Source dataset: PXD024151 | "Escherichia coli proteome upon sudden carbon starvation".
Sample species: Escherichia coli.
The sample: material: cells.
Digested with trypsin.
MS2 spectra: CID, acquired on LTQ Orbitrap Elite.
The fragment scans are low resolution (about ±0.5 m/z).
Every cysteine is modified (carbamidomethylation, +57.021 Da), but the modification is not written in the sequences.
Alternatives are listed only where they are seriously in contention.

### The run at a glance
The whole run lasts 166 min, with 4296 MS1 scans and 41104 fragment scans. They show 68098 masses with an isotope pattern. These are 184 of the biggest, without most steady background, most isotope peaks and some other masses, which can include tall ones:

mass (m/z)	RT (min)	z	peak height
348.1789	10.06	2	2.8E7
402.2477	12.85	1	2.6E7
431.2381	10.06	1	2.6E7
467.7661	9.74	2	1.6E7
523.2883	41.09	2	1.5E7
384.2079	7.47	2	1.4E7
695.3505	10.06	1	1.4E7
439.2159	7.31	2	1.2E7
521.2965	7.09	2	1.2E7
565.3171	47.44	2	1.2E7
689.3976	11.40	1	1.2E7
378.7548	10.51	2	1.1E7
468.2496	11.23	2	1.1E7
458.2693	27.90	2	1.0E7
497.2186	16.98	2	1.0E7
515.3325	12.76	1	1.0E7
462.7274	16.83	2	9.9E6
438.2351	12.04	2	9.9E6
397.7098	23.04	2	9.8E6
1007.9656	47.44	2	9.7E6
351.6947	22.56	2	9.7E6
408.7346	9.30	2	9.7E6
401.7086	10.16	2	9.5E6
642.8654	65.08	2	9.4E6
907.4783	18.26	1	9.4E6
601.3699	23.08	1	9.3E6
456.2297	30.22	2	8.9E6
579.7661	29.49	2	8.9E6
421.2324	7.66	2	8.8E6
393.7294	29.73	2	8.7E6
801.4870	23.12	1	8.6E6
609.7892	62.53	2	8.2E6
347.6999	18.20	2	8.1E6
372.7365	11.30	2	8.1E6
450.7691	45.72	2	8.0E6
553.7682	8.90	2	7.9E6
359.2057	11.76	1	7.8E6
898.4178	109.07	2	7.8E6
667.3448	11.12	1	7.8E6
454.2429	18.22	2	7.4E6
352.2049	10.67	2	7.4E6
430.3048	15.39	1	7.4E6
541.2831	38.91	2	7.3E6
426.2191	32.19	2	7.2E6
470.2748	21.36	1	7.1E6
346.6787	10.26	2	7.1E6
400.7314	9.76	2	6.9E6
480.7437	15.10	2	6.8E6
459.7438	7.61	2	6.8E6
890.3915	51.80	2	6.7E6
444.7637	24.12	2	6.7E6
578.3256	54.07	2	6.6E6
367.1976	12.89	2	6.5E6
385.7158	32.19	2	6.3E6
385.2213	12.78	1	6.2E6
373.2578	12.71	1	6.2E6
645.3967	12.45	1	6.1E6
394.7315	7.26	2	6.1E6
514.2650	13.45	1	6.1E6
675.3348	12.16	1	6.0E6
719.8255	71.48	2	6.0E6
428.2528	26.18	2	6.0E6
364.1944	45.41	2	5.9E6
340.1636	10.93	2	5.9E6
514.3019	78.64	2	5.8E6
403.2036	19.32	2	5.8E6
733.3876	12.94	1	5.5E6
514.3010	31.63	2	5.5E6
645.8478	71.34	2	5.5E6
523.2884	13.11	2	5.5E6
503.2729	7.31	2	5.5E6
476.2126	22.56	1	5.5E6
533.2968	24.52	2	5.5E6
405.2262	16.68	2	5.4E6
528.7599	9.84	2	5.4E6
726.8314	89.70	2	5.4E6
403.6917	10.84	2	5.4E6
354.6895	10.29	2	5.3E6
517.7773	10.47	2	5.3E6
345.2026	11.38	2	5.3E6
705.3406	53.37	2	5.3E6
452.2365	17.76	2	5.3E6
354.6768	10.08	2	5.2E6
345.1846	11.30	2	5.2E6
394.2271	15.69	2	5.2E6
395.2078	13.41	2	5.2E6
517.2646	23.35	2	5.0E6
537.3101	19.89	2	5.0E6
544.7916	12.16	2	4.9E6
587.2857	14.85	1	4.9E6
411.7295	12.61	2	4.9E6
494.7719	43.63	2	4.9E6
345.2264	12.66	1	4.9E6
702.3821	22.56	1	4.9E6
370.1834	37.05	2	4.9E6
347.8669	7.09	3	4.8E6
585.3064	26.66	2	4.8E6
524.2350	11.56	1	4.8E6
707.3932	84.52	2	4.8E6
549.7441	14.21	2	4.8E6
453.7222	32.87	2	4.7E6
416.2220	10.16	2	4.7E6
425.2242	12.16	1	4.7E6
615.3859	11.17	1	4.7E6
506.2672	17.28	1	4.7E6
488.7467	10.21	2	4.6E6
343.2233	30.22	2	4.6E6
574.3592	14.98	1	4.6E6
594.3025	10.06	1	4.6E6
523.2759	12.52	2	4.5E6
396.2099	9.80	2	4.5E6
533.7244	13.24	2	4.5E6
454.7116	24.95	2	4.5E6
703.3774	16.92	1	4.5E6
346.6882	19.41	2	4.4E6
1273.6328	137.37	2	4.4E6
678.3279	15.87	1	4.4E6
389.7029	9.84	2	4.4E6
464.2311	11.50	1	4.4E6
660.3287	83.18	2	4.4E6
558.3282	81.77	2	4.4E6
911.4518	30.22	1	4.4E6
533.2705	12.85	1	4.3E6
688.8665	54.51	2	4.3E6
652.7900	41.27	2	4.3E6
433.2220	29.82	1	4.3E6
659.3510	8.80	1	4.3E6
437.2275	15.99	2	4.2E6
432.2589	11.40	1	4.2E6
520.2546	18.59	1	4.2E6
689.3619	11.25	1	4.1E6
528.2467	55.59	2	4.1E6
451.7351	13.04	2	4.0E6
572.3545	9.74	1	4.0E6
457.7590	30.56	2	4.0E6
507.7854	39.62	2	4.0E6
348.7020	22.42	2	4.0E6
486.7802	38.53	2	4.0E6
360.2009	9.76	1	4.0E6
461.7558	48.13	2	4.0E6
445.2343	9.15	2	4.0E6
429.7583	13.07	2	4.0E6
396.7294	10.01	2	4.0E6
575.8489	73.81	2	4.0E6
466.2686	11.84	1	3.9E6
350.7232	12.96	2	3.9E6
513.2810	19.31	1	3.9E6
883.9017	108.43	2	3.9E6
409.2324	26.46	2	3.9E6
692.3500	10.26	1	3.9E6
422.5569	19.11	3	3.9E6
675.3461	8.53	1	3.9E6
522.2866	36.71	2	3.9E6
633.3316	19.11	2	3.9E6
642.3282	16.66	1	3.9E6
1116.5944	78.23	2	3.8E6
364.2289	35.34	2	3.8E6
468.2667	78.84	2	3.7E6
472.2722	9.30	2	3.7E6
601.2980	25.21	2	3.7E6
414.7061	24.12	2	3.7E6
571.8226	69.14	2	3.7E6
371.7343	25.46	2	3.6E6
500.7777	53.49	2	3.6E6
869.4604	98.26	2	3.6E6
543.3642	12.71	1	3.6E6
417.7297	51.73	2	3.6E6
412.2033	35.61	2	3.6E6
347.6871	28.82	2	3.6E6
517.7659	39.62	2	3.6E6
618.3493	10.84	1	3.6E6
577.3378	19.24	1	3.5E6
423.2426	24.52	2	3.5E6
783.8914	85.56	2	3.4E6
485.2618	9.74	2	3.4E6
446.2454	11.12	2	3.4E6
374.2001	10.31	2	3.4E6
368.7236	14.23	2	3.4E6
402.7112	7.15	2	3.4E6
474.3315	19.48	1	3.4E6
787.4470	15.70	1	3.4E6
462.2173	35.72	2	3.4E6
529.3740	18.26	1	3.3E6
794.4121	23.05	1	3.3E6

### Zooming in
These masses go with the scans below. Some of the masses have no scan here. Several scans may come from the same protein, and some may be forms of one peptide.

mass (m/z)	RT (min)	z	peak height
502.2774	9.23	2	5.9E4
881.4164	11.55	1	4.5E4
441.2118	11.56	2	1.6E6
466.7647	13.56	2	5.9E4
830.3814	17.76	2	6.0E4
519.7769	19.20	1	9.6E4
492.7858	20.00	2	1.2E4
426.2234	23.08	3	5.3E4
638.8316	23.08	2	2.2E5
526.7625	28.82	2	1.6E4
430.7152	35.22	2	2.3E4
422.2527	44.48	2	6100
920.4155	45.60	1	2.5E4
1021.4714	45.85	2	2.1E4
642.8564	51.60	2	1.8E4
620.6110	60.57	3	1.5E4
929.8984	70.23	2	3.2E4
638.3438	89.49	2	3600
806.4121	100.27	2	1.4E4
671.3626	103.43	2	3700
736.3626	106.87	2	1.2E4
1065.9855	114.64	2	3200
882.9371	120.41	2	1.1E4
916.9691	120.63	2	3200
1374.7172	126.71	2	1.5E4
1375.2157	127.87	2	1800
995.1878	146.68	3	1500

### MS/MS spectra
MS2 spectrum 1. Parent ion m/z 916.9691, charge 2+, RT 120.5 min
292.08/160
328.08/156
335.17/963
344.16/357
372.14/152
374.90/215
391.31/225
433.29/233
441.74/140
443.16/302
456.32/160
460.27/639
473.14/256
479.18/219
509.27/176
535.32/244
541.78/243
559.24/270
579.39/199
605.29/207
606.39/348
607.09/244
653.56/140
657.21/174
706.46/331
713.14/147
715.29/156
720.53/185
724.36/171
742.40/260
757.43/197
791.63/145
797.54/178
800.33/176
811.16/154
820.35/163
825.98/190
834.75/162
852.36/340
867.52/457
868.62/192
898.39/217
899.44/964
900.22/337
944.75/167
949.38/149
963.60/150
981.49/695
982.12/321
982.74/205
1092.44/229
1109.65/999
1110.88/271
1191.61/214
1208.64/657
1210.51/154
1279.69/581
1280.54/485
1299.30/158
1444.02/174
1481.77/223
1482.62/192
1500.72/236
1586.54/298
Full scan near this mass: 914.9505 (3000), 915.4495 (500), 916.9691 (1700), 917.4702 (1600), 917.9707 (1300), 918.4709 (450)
Fragment annotation: 335.17 (y3), 391.31 (b4), 535.32 (y5), 606.39 (y6), 706.46 (b7-H2O), 720.53 (y7), 724.36 (b7), 852.36 (b8), 867.52 (y8), 868.62 (y8+i), 949.38 (b9-NH3), 981.49 (y9), 1109.65 (y10), 1191.61 (y11-NH3), 1208.64 (y11), 1210.51 (b11-NH3), 1279.69 (y12), 1280.54 (y12+i), 1481.77 (y14-H2O or b14-NH3)
Best candidate: FSVGYAVQNFNATVSTK
Estimated probability: 0.99
From: LPS-assembly protein LptD (lptD, P31554)

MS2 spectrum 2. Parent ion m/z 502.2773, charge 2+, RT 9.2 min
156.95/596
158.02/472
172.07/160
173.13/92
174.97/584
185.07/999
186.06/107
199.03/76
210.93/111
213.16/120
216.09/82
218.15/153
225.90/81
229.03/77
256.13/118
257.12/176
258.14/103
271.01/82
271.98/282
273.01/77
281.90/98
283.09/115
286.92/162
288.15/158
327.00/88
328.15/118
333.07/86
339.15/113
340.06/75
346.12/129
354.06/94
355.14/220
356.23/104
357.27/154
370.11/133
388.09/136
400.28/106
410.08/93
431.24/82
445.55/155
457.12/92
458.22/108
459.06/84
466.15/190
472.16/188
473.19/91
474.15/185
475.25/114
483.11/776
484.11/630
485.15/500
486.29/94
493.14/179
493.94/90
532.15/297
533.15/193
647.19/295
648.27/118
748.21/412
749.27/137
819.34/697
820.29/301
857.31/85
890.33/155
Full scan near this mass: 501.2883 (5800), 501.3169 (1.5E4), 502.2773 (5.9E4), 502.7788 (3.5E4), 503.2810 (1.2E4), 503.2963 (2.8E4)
Fragment annotation: 156.95 (a2), 185.07 (b2), 218.15 (y2), 256.13 (b3), 328.15 (y3-H2O), 339.15 (b4-H2O), 346.12 (y3), 410.08 (y8²⁺), 457.12 (y4-H2O), 472.16 (b5), 493.14 (p-H2O²⁺), 532.15 (y5), 647.19 (y6), 648.27 (y6+i), 748.21 (y7), 749.27 (y7+i), 819.34 (y8), 820.29 (y8+i), 857.31 (b9), 890.33 (y9)
Best candidate: IAATDGEKAK
Estimated probability: 0.99
From: Polyribonucleotide nucleotidyltransferase (pnp, Q8X9M3)

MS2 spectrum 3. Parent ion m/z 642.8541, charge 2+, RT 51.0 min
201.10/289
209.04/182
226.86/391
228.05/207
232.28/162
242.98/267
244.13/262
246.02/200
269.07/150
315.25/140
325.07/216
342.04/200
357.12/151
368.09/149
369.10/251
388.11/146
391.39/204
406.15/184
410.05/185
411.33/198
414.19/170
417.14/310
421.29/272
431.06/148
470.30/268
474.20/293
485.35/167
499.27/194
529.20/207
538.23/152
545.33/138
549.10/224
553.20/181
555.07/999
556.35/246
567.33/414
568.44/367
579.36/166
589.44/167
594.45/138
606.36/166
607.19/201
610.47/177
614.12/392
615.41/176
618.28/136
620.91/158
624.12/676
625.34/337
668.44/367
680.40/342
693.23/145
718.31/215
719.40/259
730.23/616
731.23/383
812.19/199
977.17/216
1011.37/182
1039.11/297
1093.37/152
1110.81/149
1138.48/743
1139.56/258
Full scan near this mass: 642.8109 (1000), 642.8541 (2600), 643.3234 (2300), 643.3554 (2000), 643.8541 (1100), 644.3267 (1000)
Fragment annotation: 226.86 (b2-NH3), 246.02 (y2), 315.25 (a3), 325.07 (b3-H2O), 538.23 (b5-NH3), 555.07 (b5), 668.44 (b6), 730.23 (y6), 731.23 (y6+i), 1138.48 (b10), 1139.56 (b10+i)
Best candidate: SRVPDLENQVK
Estimated probability: 0.98
From: Uncharacterized protein YgiM (ygiM, P0ADU0)

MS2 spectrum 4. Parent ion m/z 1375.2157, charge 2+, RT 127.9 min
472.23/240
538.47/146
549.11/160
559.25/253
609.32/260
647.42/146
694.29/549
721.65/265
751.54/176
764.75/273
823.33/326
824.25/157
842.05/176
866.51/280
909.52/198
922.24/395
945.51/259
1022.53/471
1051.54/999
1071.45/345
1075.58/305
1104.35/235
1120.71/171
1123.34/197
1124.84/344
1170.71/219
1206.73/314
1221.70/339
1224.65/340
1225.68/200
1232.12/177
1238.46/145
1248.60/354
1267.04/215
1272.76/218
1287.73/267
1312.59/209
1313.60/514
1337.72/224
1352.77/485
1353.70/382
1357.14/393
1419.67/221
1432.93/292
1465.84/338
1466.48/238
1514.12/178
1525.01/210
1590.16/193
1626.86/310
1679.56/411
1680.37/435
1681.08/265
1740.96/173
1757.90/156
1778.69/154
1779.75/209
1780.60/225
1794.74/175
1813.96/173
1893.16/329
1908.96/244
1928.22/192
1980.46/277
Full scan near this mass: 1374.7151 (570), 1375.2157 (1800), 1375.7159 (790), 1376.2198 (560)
Fragment annotation: 823.33 (y7), 824.25 (y7+i), 1051.54 (b11-H2O), 1170.71 (b12), 1224.65 (y11), 1225.68 (y11+i), 1352.77 (y12), 1353.70 (y12+i), 1465.84 (y13), 1525.01 (b15), 1740.96 (b17), 1908.96 (b19-NH3)
Best candidate: LVGTVNAGEEVTLLQTDANTNYAQVK at M+1
Estimated probability: 0.85
From: Uncharacterized protein YgiM (ygiM, P0ADU0)

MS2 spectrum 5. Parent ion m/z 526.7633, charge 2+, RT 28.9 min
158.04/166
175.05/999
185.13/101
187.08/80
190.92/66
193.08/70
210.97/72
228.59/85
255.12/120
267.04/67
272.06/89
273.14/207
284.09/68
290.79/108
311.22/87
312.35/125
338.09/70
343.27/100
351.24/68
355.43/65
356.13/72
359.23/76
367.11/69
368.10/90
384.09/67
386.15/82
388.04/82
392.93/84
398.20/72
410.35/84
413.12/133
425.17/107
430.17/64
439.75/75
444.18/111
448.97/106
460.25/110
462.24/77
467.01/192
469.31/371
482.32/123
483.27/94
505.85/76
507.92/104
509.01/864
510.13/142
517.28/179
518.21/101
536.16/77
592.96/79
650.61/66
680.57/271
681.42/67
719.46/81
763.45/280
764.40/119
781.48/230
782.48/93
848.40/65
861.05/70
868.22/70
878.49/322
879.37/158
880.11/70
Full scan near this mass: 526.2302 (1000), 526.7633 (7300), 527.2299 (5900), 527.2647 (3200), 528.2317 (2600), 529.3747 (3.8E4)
Fragment annotation: 175.05 (y1), 255.12 (b2-NH3), 272.06 (b2), 273.14 (y2-NH3), 355.43 (b3-H2O), 356.13 (b3-NH3), 460.25 (y4), 469.31 (y8²⁺), 517.28 (y5), 536.16 (b4), 680.57 (y6), 681.42 (y6+i), 763.45 (b7), 764.40 (b7+i), 781.48 (y7), 782.48 (y7+i), 878.49 (b8), 879.37 (b8+i)
Best candidate: DRTYGGLDR
Estimated probability: 0.99
From: LPS-assembly protein LptD (lptD, P31554)

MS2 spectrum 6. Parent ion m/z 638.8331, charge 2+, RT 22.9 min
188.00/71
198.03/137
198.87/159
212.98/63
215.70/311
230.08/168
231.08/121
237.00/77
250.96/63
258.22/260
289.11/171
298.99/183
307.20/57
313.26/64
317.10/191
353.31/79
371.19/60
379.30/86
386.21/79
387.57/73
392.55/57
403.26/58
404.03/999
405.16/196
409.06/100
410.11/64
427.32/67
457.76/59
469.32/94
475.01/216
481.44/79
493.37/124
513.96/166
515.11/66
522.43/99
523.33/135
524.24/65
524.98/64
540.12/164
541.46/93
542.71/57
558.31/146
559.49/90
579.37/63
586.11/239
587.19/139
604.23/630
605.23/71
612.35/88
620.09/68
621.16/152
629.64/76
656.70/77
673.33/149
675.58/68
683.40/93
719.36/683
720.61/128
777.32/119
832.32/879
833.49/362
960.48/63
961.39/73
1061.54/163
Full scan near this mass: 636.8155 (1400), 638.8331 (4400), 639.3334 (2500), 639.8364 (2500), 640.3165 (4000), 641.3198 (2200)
Fragment annotation: 188.00 (a2), 198.03 (b2-H2O), 289.11 (y2 or a3), 298.99 (b3-H2O), 317.10 (b3), 371.19 (y3-NH3), 427.32 (b4-H2O), 522.43 (y9-H2O²⁺), 558.31 (b5), 604.23 (y5), 605.23 (y5+i), 673.33 (b6), 719.36 (y6), 832.32 (y7), 833.49 (y7+i), 1061.54 (y9)
Best candidate: NTTKLDESVNR
Estimated probability: 0.99
From: LPS-assembly protein LptD (lptD, P31554)

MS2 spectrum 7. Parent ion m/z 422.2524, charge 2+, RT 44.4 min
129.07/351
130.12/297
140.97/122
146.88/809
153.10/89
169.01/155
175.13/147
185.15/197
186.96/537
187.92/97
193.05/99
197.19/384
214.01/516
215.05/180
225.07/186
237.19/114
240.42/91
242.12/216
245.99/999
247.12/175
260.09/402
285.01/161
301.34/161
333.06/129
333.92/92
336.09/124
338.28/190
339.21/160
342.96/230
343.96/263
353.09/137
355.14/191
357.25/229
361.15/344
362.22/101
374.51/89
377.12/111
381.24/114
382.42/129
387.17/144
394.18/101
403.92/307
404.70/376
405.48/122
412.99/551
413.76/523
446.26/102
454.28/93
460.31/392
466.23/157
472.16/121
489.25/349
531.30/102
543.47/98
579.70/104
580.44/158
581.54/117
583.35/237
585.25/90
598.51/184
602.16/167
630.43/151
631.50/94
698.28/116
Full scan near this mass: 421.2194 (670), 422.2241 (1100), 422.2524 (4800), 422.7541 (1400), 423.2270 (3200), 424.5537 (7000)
Fragment annotation: 129.07 (y1-H2O), 214.01 (a2), 225.07 (b2-NH3), 242.12 (b2), 245.99 (y2), 355.14 (b3), 361.15 (y3), 362.22 (y3+i), 412.99 (p-H2O²⁺), 466.23 (b4-NH3), 472.16 (y4-NH3), 489.25 (y4), 585.25 (y5-NH3)
Best candidate: QILQDVK
Estimated probability: 0.99
From: Thioesterase 1/protease 1/lysophospholipase L1 (tesA, P0ADA1)

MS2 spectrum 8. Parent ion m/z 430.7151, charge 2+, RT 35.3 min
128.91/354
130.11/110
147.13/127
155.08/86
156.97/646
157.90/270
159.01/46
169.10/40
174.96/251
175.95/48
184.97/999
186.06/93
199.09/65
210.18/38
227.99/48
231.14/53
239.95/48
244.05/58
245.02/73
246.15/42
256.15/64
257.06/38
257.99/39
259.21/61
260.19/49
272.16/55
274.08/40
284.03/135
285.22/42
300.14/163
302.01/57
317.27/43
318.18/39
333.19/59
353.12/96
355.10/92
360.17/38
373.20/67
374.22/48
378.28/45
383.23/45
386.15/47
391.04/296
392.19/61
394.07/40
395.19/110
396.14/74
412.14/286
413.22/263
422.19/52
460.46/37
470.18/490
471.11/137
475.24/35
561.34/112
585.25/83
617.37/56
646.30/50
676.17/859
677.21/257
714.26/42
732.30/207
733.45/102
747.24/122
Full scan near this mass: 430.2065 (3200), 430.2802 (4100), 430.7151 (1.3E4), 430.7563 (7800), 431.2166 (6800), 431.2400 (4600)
Fragment annotation: 128.91 (y1-H2O), 147.13 (y1), 156.97 (a2), 184.97 (b2), 300.14 (b3), 333.19 (y3), 412.14 (y4-H2O), 561.34 (y5), 585.25 (b6), 676.17 (y6), 677.21 (y6+i), 714.26 (b7), 747.24 (y7)
Best candidate: LADMPGEK
Estimated probability: 0.99
From: o-succinylbenzoate synthase (menC, P29208)

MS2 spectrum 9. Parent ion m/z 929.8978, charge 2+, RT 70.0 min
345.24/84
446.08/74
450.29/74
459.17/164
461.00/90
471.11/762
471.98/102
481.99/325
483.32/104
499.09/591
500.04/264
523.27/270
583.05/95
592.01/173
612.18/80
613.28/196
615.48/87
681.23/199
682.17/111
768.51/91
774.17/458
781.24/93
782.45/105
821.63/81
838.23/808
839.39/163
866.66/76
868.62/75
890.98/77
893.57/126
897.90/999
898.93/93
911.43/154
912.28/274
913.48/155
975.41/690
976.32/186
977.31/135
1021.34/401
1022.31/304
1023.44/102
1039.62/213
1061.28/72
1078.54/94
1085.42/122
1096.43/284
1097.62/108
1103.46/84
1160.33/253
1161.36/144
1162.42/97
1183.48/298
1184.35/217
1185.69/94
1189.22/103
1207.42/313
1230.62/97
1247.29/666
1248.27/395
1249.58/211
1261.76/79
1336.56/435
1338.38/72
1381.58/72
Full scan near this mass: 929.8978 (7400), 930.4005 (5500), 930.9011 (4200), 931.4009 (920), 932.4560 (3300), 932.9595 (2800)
Fragment annotation: 471.11 (a4), 481.99 (b4-NH3), 499.09 (b4), 500.04 (b4+i), 523.27 (y5), 612.18 (b5), 681.23 (b6-H2O), 774.17 (y14²⁺), 781.24 (y7), 838.23 (y8), 839.39 (y8+i), 975.41 (y9), 976.32 (y9+i), 1021.34 (b9), 1022.31 (b9+i), 1061.28 (b10-NH3), 1078.54 (b10), 1085.42 (y10-H2O), 1103.46 (y10), 1160.33 (y11), 1161.36 (y11+i), 1207.42 (b11), 1247.29 (y12), 1248.27 (y12+i), 1336.56 (b12)
Best candidate: [-17.0265]-QSNWLSGQHGEEGGSM[+15.9949]R
Estimated probability: 0.99
From: Uncharacterized protein YjeI (yjeI, P0AF70)

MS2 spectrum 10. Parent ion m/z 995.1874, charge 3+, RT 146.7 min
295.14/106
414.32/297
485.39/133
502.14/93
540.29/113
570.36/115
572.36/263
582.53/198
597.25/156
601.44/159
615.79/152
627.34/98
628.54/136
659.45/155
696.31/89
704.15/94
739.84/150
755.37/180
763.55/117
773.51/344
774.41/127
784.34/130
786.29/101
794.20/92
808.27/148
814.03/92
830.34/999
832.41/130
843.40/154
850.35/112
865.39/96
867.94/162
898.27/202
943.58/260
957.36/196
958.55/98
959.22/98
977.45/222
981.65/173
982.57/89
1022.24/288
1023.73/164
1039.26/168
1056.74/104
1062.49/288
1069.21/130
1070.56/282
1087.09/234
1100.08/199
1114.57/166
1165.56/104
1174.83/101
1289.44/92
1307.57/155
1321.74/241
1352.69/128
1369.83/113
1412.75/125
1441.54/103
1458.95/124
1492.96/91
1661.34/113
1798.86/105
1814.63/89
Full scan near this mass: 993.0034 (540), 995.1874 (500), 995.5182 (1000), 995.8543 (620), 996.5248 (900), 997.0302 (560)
Fragment annotation: 414.32 (y4), 485.39 (y5), 572.36 (y6), 601.44 (b5), 659.45 (y7), 763.55 (y15²⁺), 773.51 (y8), 774.41 (y8+i), 830.34 (y9), 843.40 (b7), 943.58 (y10), 1056.74 (y11), 1458.95 (b13), 1798.86 (b16)
Best candidate: ISTWLELMKADGINPEELLGNSSAAAPR
Estimated probability: 0.90
From: DNA-binding protein StpA (stpA, P0ACG2)

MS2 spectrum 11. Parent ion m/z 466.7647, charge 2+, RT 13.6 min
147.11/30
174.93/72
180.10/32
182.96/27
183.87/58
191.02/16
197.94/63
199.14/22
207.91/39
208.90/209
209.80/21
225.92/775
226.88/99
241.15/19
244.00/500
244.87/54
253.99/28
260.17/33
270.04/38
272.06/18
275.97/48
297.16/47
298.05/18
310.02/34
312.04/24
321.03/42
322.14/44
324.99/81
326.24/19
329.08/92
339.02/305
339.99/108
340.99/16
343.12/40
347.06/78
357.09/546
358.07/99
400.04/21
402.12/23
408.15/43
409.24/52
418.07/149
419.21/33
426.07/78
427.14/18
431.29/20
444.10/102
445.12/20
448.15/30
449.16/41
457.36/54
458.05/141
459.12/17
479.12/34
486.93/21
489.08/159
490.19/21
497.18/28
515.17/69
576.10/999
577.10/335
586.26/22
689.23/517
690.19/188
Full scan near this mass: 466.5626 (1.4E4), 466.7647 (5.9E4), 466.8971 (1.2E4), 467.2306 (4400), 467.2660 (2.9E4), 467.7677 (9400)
Fragment annotation: 174.93 (y1), 225.92 (b2-H2O), 244.00 (b2), 275.97 (y2), 329.08 (a3 or y3-H2O), 339.02 (b3-H2O), 347.06 (y3), 357.09 (b3), 358.07 (b3+i), 400.04 (y4-H2O), 418.07 (y4), 419.21 (y4+i), 426.07 (b4-H2O), 444.10 (b4), 445.12 (b4+i), 489.08 (y5), 490.19 (y5+i), 497.18 (b5-H2O), 515.17 (b5), 576.10 (y6), 577.10 (y6+i), 586.26 (b6), 689.23 (y7), 690.19 (y7+i)
Best candidate: DKISAAATR
Estimated probability: 0.99
From: Pyridoxal phosphate homeostasis protein (yggS, P67082)

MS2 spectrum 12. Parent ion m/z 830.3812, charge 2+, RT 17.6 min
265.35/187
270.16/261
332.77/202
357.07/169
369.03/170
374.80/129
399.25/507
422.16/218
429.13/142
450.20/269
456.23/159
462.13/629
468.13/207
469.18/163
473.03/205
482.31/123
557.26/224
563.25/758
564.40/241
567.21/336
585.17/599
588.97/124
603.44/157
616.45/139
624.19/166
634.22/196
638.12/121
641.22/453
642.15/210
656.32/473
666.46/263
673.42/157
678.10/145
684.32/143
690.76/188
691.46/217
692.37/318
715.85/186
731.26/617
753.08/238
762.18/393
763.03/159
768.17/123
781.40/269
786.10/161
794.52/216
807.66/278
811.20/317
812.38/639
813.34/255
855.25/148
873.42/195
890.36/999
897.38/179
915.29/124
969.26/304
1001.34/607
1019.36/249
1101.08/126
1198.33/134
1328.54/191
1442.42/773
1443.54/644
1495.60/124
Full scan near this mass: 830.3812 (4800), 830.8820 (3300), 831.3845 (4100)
Fragment annotation: 270.16 (a3), 399.25 (b4), 462.13 (y4), 563.25 (y5), 564.40 (y5+i), 624.19 (b6-NH3), 641.22 (b6), 642.15 (b6+i), 691.46 (y6), 753.08 (b7-NH3), 762.18 (y7), 763.03 (y7+i), 873.42 (y8-NH3), 890.36 (y8), 969.26 (b9), 1019.36 (y9), 1198.33 (b11), 1442.42 (b13), 1443.54 (b13+i), 1495.60 (b14-H2O)
Best candidate: [-17.0265]-QADTNQEQAKTEDAK
Estimated probability: 0.99
From: Sec-independent protein translocase protein TatA (tatA, P69430)

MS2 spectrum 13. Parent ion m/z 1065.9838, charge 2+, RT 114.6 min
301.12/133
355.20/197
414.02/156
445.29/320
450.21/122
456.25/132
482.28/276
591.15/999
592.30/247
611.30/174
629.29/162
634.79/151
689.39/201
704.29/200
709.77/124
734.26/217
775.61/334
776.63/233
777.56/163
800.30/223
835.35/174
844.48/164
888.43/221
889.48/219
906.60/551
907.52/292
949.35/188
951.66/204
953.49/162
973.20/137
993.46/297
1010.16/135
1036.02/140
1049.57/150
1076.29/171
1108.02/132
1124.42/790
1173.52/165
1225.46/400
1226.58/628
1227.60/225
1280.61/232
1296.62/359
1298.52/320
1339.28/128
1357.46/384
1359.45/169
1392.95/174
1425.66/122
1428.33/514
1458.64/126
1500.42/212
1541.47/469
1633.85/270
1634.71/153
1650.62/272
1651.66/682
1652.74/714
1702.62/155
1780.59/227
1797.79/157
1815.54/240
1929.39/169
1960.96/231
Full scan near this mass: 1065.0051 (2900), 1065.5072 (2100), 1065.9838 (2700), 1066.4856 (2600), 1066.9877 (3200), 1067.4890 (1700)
Fragment annotation: 301.12 (y3-NH3), 591.15 (y5), 592.30 (y5+i), 689.39 (b6-NH3), 704.29 (y6), 775.61 (y7), 835.35 (b7), 888.43 (b8-H2O or y8-H2O), 906.60 (y8), 907.52 (y8+i), 1076.29 (b10-H2O), 1124.42 (y10), 1225.46 (y11 or b11), 1296.62 (y12), 1425.66 (y13), 1650.62 (y15)
Best candidate: TSYEPQEATSMMALCINGK
Estimated probability: 0.99
From: Protease HtpX (htpX, P23894)

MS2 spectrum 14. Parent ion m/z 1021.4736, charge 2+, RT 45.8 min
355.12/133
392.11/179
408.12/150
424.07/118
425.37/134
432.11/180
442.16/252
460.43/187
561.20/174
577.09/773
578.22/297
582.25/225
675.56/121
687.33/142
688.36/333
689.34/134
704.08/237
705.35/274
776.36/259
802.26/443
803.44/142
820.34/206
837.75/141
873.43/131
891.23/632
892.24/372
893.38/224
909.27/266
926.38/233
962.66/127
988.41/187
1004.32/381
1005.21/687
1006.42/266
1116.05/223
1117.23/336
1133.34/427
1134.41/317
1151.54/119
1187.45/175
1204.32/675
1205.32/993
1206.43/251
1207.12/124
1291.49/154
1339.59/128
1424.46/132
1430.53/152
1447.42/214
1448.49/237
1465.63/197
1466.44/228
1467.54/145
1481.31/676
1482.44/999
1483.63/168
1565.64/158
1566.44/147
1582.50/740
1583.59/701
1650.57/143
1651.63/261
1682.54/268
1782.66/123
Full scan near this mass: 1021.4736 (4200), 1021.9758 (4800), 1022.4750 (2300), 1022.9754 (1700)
Fragment annotation: none made
Best candidate: no reliable match

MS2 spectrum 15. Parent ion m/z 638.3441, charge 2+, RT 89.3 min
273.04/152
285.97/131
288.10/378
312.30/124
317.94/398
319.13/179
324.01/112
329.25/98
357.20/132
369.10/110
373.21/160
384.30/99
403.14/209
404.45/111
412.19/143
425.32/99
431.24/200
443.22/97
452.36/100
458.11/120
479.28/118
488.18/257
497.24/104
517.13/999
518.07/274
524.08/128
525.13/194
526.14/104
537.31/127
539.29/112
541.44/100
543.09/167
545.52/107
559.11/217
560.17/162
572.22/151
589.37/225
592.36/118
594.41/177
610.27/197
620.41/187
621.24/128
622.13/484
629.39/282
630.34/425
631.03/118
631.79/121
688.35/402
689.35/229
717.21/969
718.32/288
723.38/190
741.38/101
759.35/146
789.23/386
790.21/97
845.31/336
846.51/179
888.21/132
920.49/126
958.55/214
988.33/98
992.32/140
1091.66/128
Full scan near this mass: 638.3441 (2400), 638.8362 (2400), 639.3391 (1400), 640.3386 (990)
Fragment annotation: 288.10 (y2), 317.94 (b3), 403.14 (y3), 431.24 (b4), 517.13 (y4), 518.07 (y4+i), 559.11 (b5), 629.39 (p-H2O²⁺), 630.34 (y5), 717.21 (y6), 718.32 (y6+i), 741.38 (b7-H2O), 759.35 (b7), 845.31 (y7), 958.55 (y8), 988.33 (b9)
Best candidate: SVMLQSLNN[+0.9840]IR
Estimated probability: 0.95
From: DNA-binding protein StpA (stpA, P0ACG2)

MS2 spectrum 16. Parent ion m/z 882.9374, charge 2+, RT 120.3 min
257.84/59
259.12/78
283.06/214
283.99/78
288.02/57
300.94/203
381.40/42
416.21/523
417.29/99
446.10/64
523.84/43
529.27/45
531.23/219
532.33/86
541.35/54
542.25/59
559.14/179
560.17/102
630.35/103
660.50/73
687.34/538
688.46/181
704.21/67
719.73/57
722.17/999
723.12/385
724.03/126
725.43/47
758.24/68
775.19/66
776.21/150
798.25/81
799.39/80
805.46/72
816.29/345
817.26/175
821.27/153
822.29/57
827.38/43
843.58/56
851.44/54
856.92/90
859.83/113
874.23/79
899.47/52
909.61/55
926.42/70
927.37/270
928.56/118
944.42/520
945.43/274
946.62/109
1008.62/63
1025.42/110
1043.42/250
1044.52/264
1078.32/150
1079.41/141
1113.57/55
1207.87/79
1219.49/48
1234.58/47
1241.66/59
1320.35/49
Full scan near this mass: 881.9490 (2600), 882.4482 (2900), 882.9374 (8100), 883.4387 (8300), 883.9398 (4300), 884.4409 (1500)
Fragment annotation: 259.12 (b2), 416.21 (y3), 417.29 (y3+i), 531.23 (y4), 532.33 (y4+i), 559.14 (b5), 630.35 (y5), 687.34 (y6), 688.46 (y6+i), 704.21 (b6-H2O), 722.17 (b6), 723.12 (b6+i), 725.43 (y12²⁺), 816.29 (y7), 817.26 (y7+i), 821.27 (b7), 822.29 (b7+i), 827.38 (y14²⁺), 926.42 (y8-H2O), 927.37 (y8-NH3), 928.56 (y8-NH3+i), 944.42 (y8), 945.43 (y8+i), 1025.42 (y9-H2O), 1043.42 (y9), 1078.32 (b9), 1234.58 (b11)
Best candidate: [-17.0265]-QFGENYVQEGVDKIR
Estimated probability: 0.99
From: Pyridoxal phosphate homeostasis protein (yggS, P67082)

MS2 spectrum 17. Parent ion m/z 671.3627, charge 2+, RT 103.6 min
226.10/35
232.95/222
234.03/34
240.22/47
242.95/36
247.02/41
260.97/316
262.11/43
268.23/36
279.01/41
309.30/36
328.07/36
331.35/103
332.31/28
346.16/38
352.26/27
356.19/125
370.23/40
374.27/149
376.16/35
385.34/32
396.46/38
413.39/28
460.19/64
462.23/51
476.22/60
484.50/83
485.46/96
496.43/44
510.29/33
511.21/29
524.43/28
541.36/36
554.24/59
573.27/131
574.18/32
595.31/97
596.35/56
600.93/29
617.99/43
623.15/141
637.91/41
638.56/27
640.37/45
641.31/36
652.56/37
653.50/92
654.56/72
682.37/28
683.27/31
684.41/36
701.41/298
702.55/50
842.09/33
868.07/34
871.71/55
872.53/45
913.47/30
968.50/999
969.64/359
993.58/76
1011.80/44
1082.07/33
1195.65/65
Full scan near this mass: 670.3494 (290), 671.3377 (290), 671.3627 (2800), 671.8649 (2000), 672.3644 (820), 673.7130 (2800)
Fragment annotation: 226.10 (y2-H2O), 232.95 (a2), 260.97 (b2), 331.35 (y3), 346.16 (a3), 356.19 (b3-H2O), 374.27 (b3), 460.19 (y4), 510.29 (b5-H2O), 573.27 (y5), 574.18 (y5+i), 623.15 (b6-H2O), 684.41 (y6-NH3), 701.41 (y6), 702.55 (y6+i), 968.50 (y9), 969.64 (y9+i), 993.58 (b9-H2O)
Best candidate: EMLPGIQLESPK
Estimated probability: 0.99
From: Uncharacterized protein YaiW (yaiW, P77562)

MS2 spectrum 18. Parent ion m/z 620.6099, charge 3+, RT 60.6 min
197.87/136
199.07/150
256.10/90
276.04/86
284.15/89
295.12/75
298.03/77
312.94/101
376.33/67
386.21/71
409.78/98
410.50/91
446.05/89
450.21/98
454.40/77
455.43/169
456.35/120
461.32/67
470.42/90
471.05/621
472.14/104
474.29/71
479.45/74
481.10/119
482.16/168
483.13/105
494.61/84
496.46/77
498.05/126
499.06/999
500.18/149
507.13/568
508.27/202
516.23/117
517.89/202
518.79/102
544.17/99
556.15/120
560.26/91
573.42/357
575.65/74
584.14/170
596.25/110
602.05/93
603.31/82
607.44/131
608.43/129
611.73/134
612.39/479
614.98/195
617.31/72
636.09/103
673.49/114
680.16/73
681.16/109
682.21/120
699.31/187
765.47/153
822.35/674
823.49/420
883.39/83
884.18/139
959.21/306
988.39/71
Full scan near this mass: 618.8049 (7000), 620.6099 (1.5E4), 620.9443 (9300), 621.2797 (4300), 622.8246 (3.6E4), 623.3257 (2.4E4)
Fragment annotation: 199.07 (b2-NH3), 450.21 (y4), 499.06 (b4-NH3), 500.18 (b4-NH3+i), 507.13 (y5), 508.27 (y5+i), 516.23 (b4), 544.17 (y10²⁺), 612.39 (b11²⁺ or b5-NH3), 636.09 (y6), 699.31 (b6-NH3), 765.47 (y7), 822.35 (y8), 823.49 (y8+i), 883.39 (b8-H2O), 959.21 (y9)
Best candidate: QSNWLSGQHGEEGGSMR
Estimated probability: 0.99
From: Uncharacterized protein YjeI (yjeI, P0AF70)

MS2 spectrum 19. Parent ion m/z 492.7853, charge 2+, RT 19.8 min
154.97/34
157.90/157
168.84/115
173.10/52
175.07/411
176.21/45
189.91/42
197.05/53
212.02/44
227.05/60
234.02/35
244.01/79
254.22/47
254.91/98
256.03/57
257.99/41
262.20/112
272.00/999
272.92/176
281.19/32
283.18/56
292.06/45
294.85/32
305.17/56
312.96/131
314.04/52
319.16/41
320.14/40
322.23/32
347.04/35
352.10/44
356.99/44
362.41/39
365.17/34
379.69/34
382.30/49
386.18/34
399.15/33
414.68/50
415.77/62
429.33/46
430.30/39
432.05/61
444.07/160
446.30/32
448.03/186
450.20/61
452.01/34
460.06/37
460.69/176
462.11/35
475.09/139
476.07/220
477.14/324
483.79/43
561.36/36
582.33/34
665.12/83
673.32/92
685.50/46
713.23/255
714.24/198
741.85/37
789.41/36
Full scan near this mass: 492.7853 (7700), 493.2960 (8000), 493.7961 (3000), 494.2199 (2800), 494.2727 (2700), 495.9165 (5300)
Fragment annotation: 157.90 (y1-NH3), 175.07 (y1), 227.05 (b2-NH3), 244.01 (b2), 272.00 (y2), 713.23 (b7)
Best candidate: SRVLAGEPR
Estimated probability: 0.70
From: Polyribonucleotide nucleotidyltransferase (pnp, Q8X9M3), if the peptide is right

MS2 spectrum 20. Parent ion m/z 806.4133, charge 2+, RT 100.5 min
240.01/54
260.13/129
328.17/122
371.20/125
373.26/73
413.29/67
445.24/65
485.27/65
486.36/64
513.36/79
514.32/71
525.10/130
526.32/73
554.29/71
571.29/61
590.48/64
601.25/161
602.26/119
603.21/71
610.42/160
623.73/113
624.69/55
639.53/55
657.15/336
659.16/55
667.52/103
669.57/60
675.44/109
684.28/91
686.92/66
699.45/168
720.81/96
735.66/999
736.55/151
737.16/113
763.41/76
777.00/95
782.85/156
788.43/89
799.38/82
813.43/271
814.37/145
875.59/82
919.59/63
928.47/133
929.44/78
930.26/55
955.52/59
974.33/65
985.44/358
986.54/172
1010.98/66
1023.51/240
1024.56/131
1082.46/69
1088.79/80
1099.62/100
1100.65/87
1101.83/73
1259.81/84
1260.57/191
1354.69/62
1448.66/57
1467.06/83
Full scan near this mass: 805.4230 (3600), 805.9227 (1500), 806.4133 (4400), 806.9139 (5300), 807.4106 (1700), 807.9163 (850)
Fragment annotation: 240.01 (b3), 260.13 (y2), 373.26 (y3), 485.27 (a5), 486.36 (y4), 513.36 (b5), 601.25 (y5), 684.28 (b7), 686.92 (y12²⁺), 735.66 (y13²⁺), 799.38 (b8), 813.43 (y7), 814.37 (y7+i), 928.47 (y8), 929.44 (y8+i), 985.44 (y9), 986.54 (y9+i), 1082.46 (y10-NH3), 1099.62 (y10), 1100.65 (y10+i), 1354.69 (y12-H2O), 1448.66 (b14-NH3)
Best candidate: AAPLCNGDPDDLILK
Estimated probability: 0.99
From: o-succinylbenzoate synthase (menC, P29208)

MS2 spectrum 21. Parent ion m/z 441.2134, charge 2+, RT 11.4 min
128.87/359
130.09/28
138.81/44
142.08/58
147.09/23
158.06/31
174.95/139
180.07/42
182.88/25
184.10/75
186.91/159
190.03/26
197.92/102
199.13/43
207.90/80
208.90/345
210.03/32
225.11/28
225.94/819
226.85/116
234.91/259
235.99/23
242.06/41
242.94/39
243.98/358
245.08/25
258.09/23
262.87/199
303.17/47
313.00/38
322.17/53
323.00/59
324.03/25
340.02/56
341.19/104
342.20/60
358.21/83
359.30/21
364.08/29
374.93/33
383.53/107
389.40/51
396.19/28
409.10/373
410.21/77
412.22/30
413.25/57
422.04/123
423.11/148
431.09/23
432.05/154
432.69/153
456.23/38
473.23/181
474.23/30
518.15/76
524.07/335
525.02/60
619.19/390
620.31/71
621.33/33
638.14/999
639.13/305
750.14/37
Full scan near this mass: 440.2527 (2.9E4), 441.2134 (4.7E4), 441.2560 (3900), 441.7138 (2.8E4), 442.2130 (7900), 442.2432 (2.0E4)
Fragment annotation: 158.06 (y1-NH3), 174.95 (y1), 225.94 (b2-H2O), 243.98 (b2), 322.17 (y2), 340.02 (b3-H2O), 358.21 (b3), 359.30 (b3+i), 383.53 (y6²⁺), 409.10 (y3), 410.21 (y3+i), 432.05 (p-H2O²⁺), 524.07 (y4), 525.02 (y4+i), 638.14 (y5), 639.13 (y5+i)
Best candidate: DKNDSFR
Estimated probability: 0.99
From: Citrate synthase (gltA, P0ABH7)

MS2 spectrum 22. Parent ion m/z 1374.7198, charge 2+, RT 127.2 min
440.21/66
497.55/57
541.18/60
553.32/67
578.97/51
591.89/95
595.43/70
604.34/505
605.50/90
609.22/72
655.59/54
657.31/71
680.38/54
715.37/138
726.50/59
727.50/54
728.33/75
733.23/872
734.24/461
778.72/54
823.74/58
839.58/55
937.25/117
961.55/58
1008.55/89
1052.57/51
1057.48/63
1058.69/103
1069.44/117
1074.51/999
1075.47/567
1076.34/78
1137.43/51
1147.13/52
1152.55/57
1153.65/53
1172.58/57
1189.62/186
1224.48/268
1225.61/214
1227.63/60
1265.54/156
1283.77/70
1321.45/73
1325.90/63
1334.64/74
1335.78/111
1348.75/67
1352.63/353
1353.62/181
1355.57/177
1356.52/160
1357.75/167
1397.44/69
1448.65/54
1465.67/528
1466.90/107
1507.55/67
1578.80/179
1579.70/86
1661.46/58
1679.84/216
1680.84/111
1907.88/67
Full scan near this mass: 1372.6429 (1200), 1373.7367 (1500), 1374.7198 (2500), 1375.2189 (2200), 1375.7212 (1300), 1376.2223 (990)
Fragment annotation: 733.23 (y13²⁺), 937.25 (y8), 1008.55 (y9), 1052.57 (b11-NH3), 1069.44 (b11), 1152.55 (b12-H2O), 1189.62 (y22²⁺), 1224.48 (y11), 1225.61 (y11+i), 1265.54 (b13-H2O), 1283.77 (b13), 1334.64 (y12-H2O), 1352.63 (y12), 1353.62 (y12+i), 1448.65 (y13-NH3), 1465.67 (y13), 1578.80 (y14), 1579.70 (y14+i), 1679.84 (y15), 1680.84 (y15+i)
Best candidate: LVGTVNAGEEVTLLQTDANTNYAQVK
Estimated probability: 0.90
From: Uncharacterized protein YgiM (ygiM, P0ADU0)

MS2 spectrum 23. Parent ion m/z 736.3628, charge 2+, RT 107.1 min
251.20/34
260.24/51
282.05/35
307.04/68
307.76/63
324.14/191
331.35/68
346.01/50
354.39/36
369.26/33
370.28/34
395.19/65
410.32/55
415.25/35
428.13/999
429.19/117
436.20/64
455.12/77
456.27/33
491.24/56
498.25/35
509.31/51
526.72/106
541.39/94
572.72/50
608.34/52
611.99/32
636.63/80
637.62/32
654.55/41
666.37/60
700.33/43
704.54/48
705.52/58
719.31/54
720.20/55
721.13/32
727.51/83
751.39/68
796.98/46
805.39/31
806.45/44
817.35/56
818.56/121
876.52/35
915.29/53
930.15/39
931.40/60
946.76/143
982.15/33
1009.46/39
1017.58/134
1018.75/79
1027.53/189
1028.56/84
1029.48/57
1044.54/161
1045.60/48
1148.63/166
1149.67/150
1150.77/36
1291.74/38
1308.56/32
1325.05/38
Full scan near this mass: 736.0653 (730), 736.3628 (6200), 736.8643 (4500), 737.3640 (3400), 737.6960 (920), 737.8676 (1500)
Fragment annotation: 260.24 (y2), 324.14 (b2), 331.35 (y3), 428.13 (y4), 429.19 (y4+i), 455.12 (b3), 498.25 (a4), 541.39 (y5), 704.54 (y6), 727.51 (p-H2O²⁺), 751.39 (b6-NH3), 818.56 (y7), 931.40 (b7), 946.76 (y8), 1017.58 (y9), 1018.75 (y9+i), 1027.53 (b8-NH3), 1028.56 (b8-NH3+i), 1044.54 (b8), 1045.60 (b8+i), 1148.63 (y10), 1149.67 (y10+i), 1291.74 (y11-NH3)
Best candidate: YCMAQNYLPAIK
Estimated probability: 0.99
From: Glutathione synthetase (gshB, P58578)

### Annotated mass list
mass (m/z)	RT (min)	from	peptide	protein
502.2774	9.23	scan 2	IAATDGEKAK	pnp
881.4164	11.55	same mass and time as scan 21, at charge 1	DKNDSFR	gltA
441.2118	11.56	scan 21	DKNDSFR	gltA
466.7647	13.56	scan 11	DKISAAATR	yggS
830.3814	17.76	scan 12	[-17.0265]-QADTNQEQAKTEDAK	tatA
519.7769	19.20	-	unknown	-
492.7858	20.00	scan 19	SRVLAGEPR (uncertain)	pnp, if the peptide is right
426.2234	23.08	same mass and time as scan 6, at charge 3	NTTKLDESVNR	lptD
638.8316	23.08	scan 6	NTTKLDESVNR	lptD
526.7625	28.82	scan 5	DRTYGGLDR	lptD
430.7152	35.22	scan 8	LADMPGEK	menC
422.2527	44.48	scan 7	QILQDVK	tesA
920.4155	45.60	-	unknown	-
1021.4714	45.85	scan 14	unknown	-
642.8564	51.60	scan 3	SRVPDLENQVK	ygiM
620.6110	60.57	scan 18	QSNWLSGQHGEEGGSMR	yjeI
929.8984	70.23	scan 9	[-17.0265]-QSNWLSGQHGEEGGSM[+15.9949]R	yjeI
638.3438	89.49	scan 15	SVMLQSLNN[+0.9840]IR	stpA
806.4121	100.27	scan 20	AAPLCNGDPDDLILK	menC
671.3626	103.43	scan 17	EMLPGIQLESPK	yaiW
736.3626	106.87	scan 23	YCMAQNYLPAIK	gshB
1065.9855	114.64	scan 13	TSYEPQEATSMMALCINGK	htpX
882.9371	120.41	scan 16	[-17.0265]-QFGENYVQEGVDKIR	yggS
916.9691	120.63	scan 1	FSVGYAVQNFNATVSTK	lptD
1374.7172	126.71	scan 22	LVGTVNAGEEVTLLQTDANTNYAQVK	ygiM
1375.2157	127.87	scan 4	LVGTVNAGEEVTLLQTDANTNYAQVK at M+1	ygiM
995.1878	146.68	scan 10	ISTWLELMKADGINPEELLGNSSAAAPR	stpA

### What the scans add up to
- Scans 1, 5 and 6: 3 peptides of LPS-assembly protein LptD (lptD, P31554). These scans cover residues 359-375, 470-480 and 543-551 of its 784 residues.
- Scans 3, 4 and 22: 2 peptides of Uncharacterized protein YgiM (ygiM, P0ADU0). These scans cover residues 46-71 and 93-103 of its 206 residues.
- Scans 8 and 20: 2 peptides of o-succinylbenzoate synthase (menC, P29208). These scans cover residues 106-128 of its 320 residues.
- Scans 10 and 15: 2 peptides of DNA-binding protein StpA (stpA, P0ACG2). These scans cover residues 2-12 and 58-85 of its 134 residues.
- Scans 11 and 16: 2 peptides of Pyridoxal phosphate homeostasis protein (yggS, P67082). These scans cover residues 13-21 and 53-67 of its 234 residues.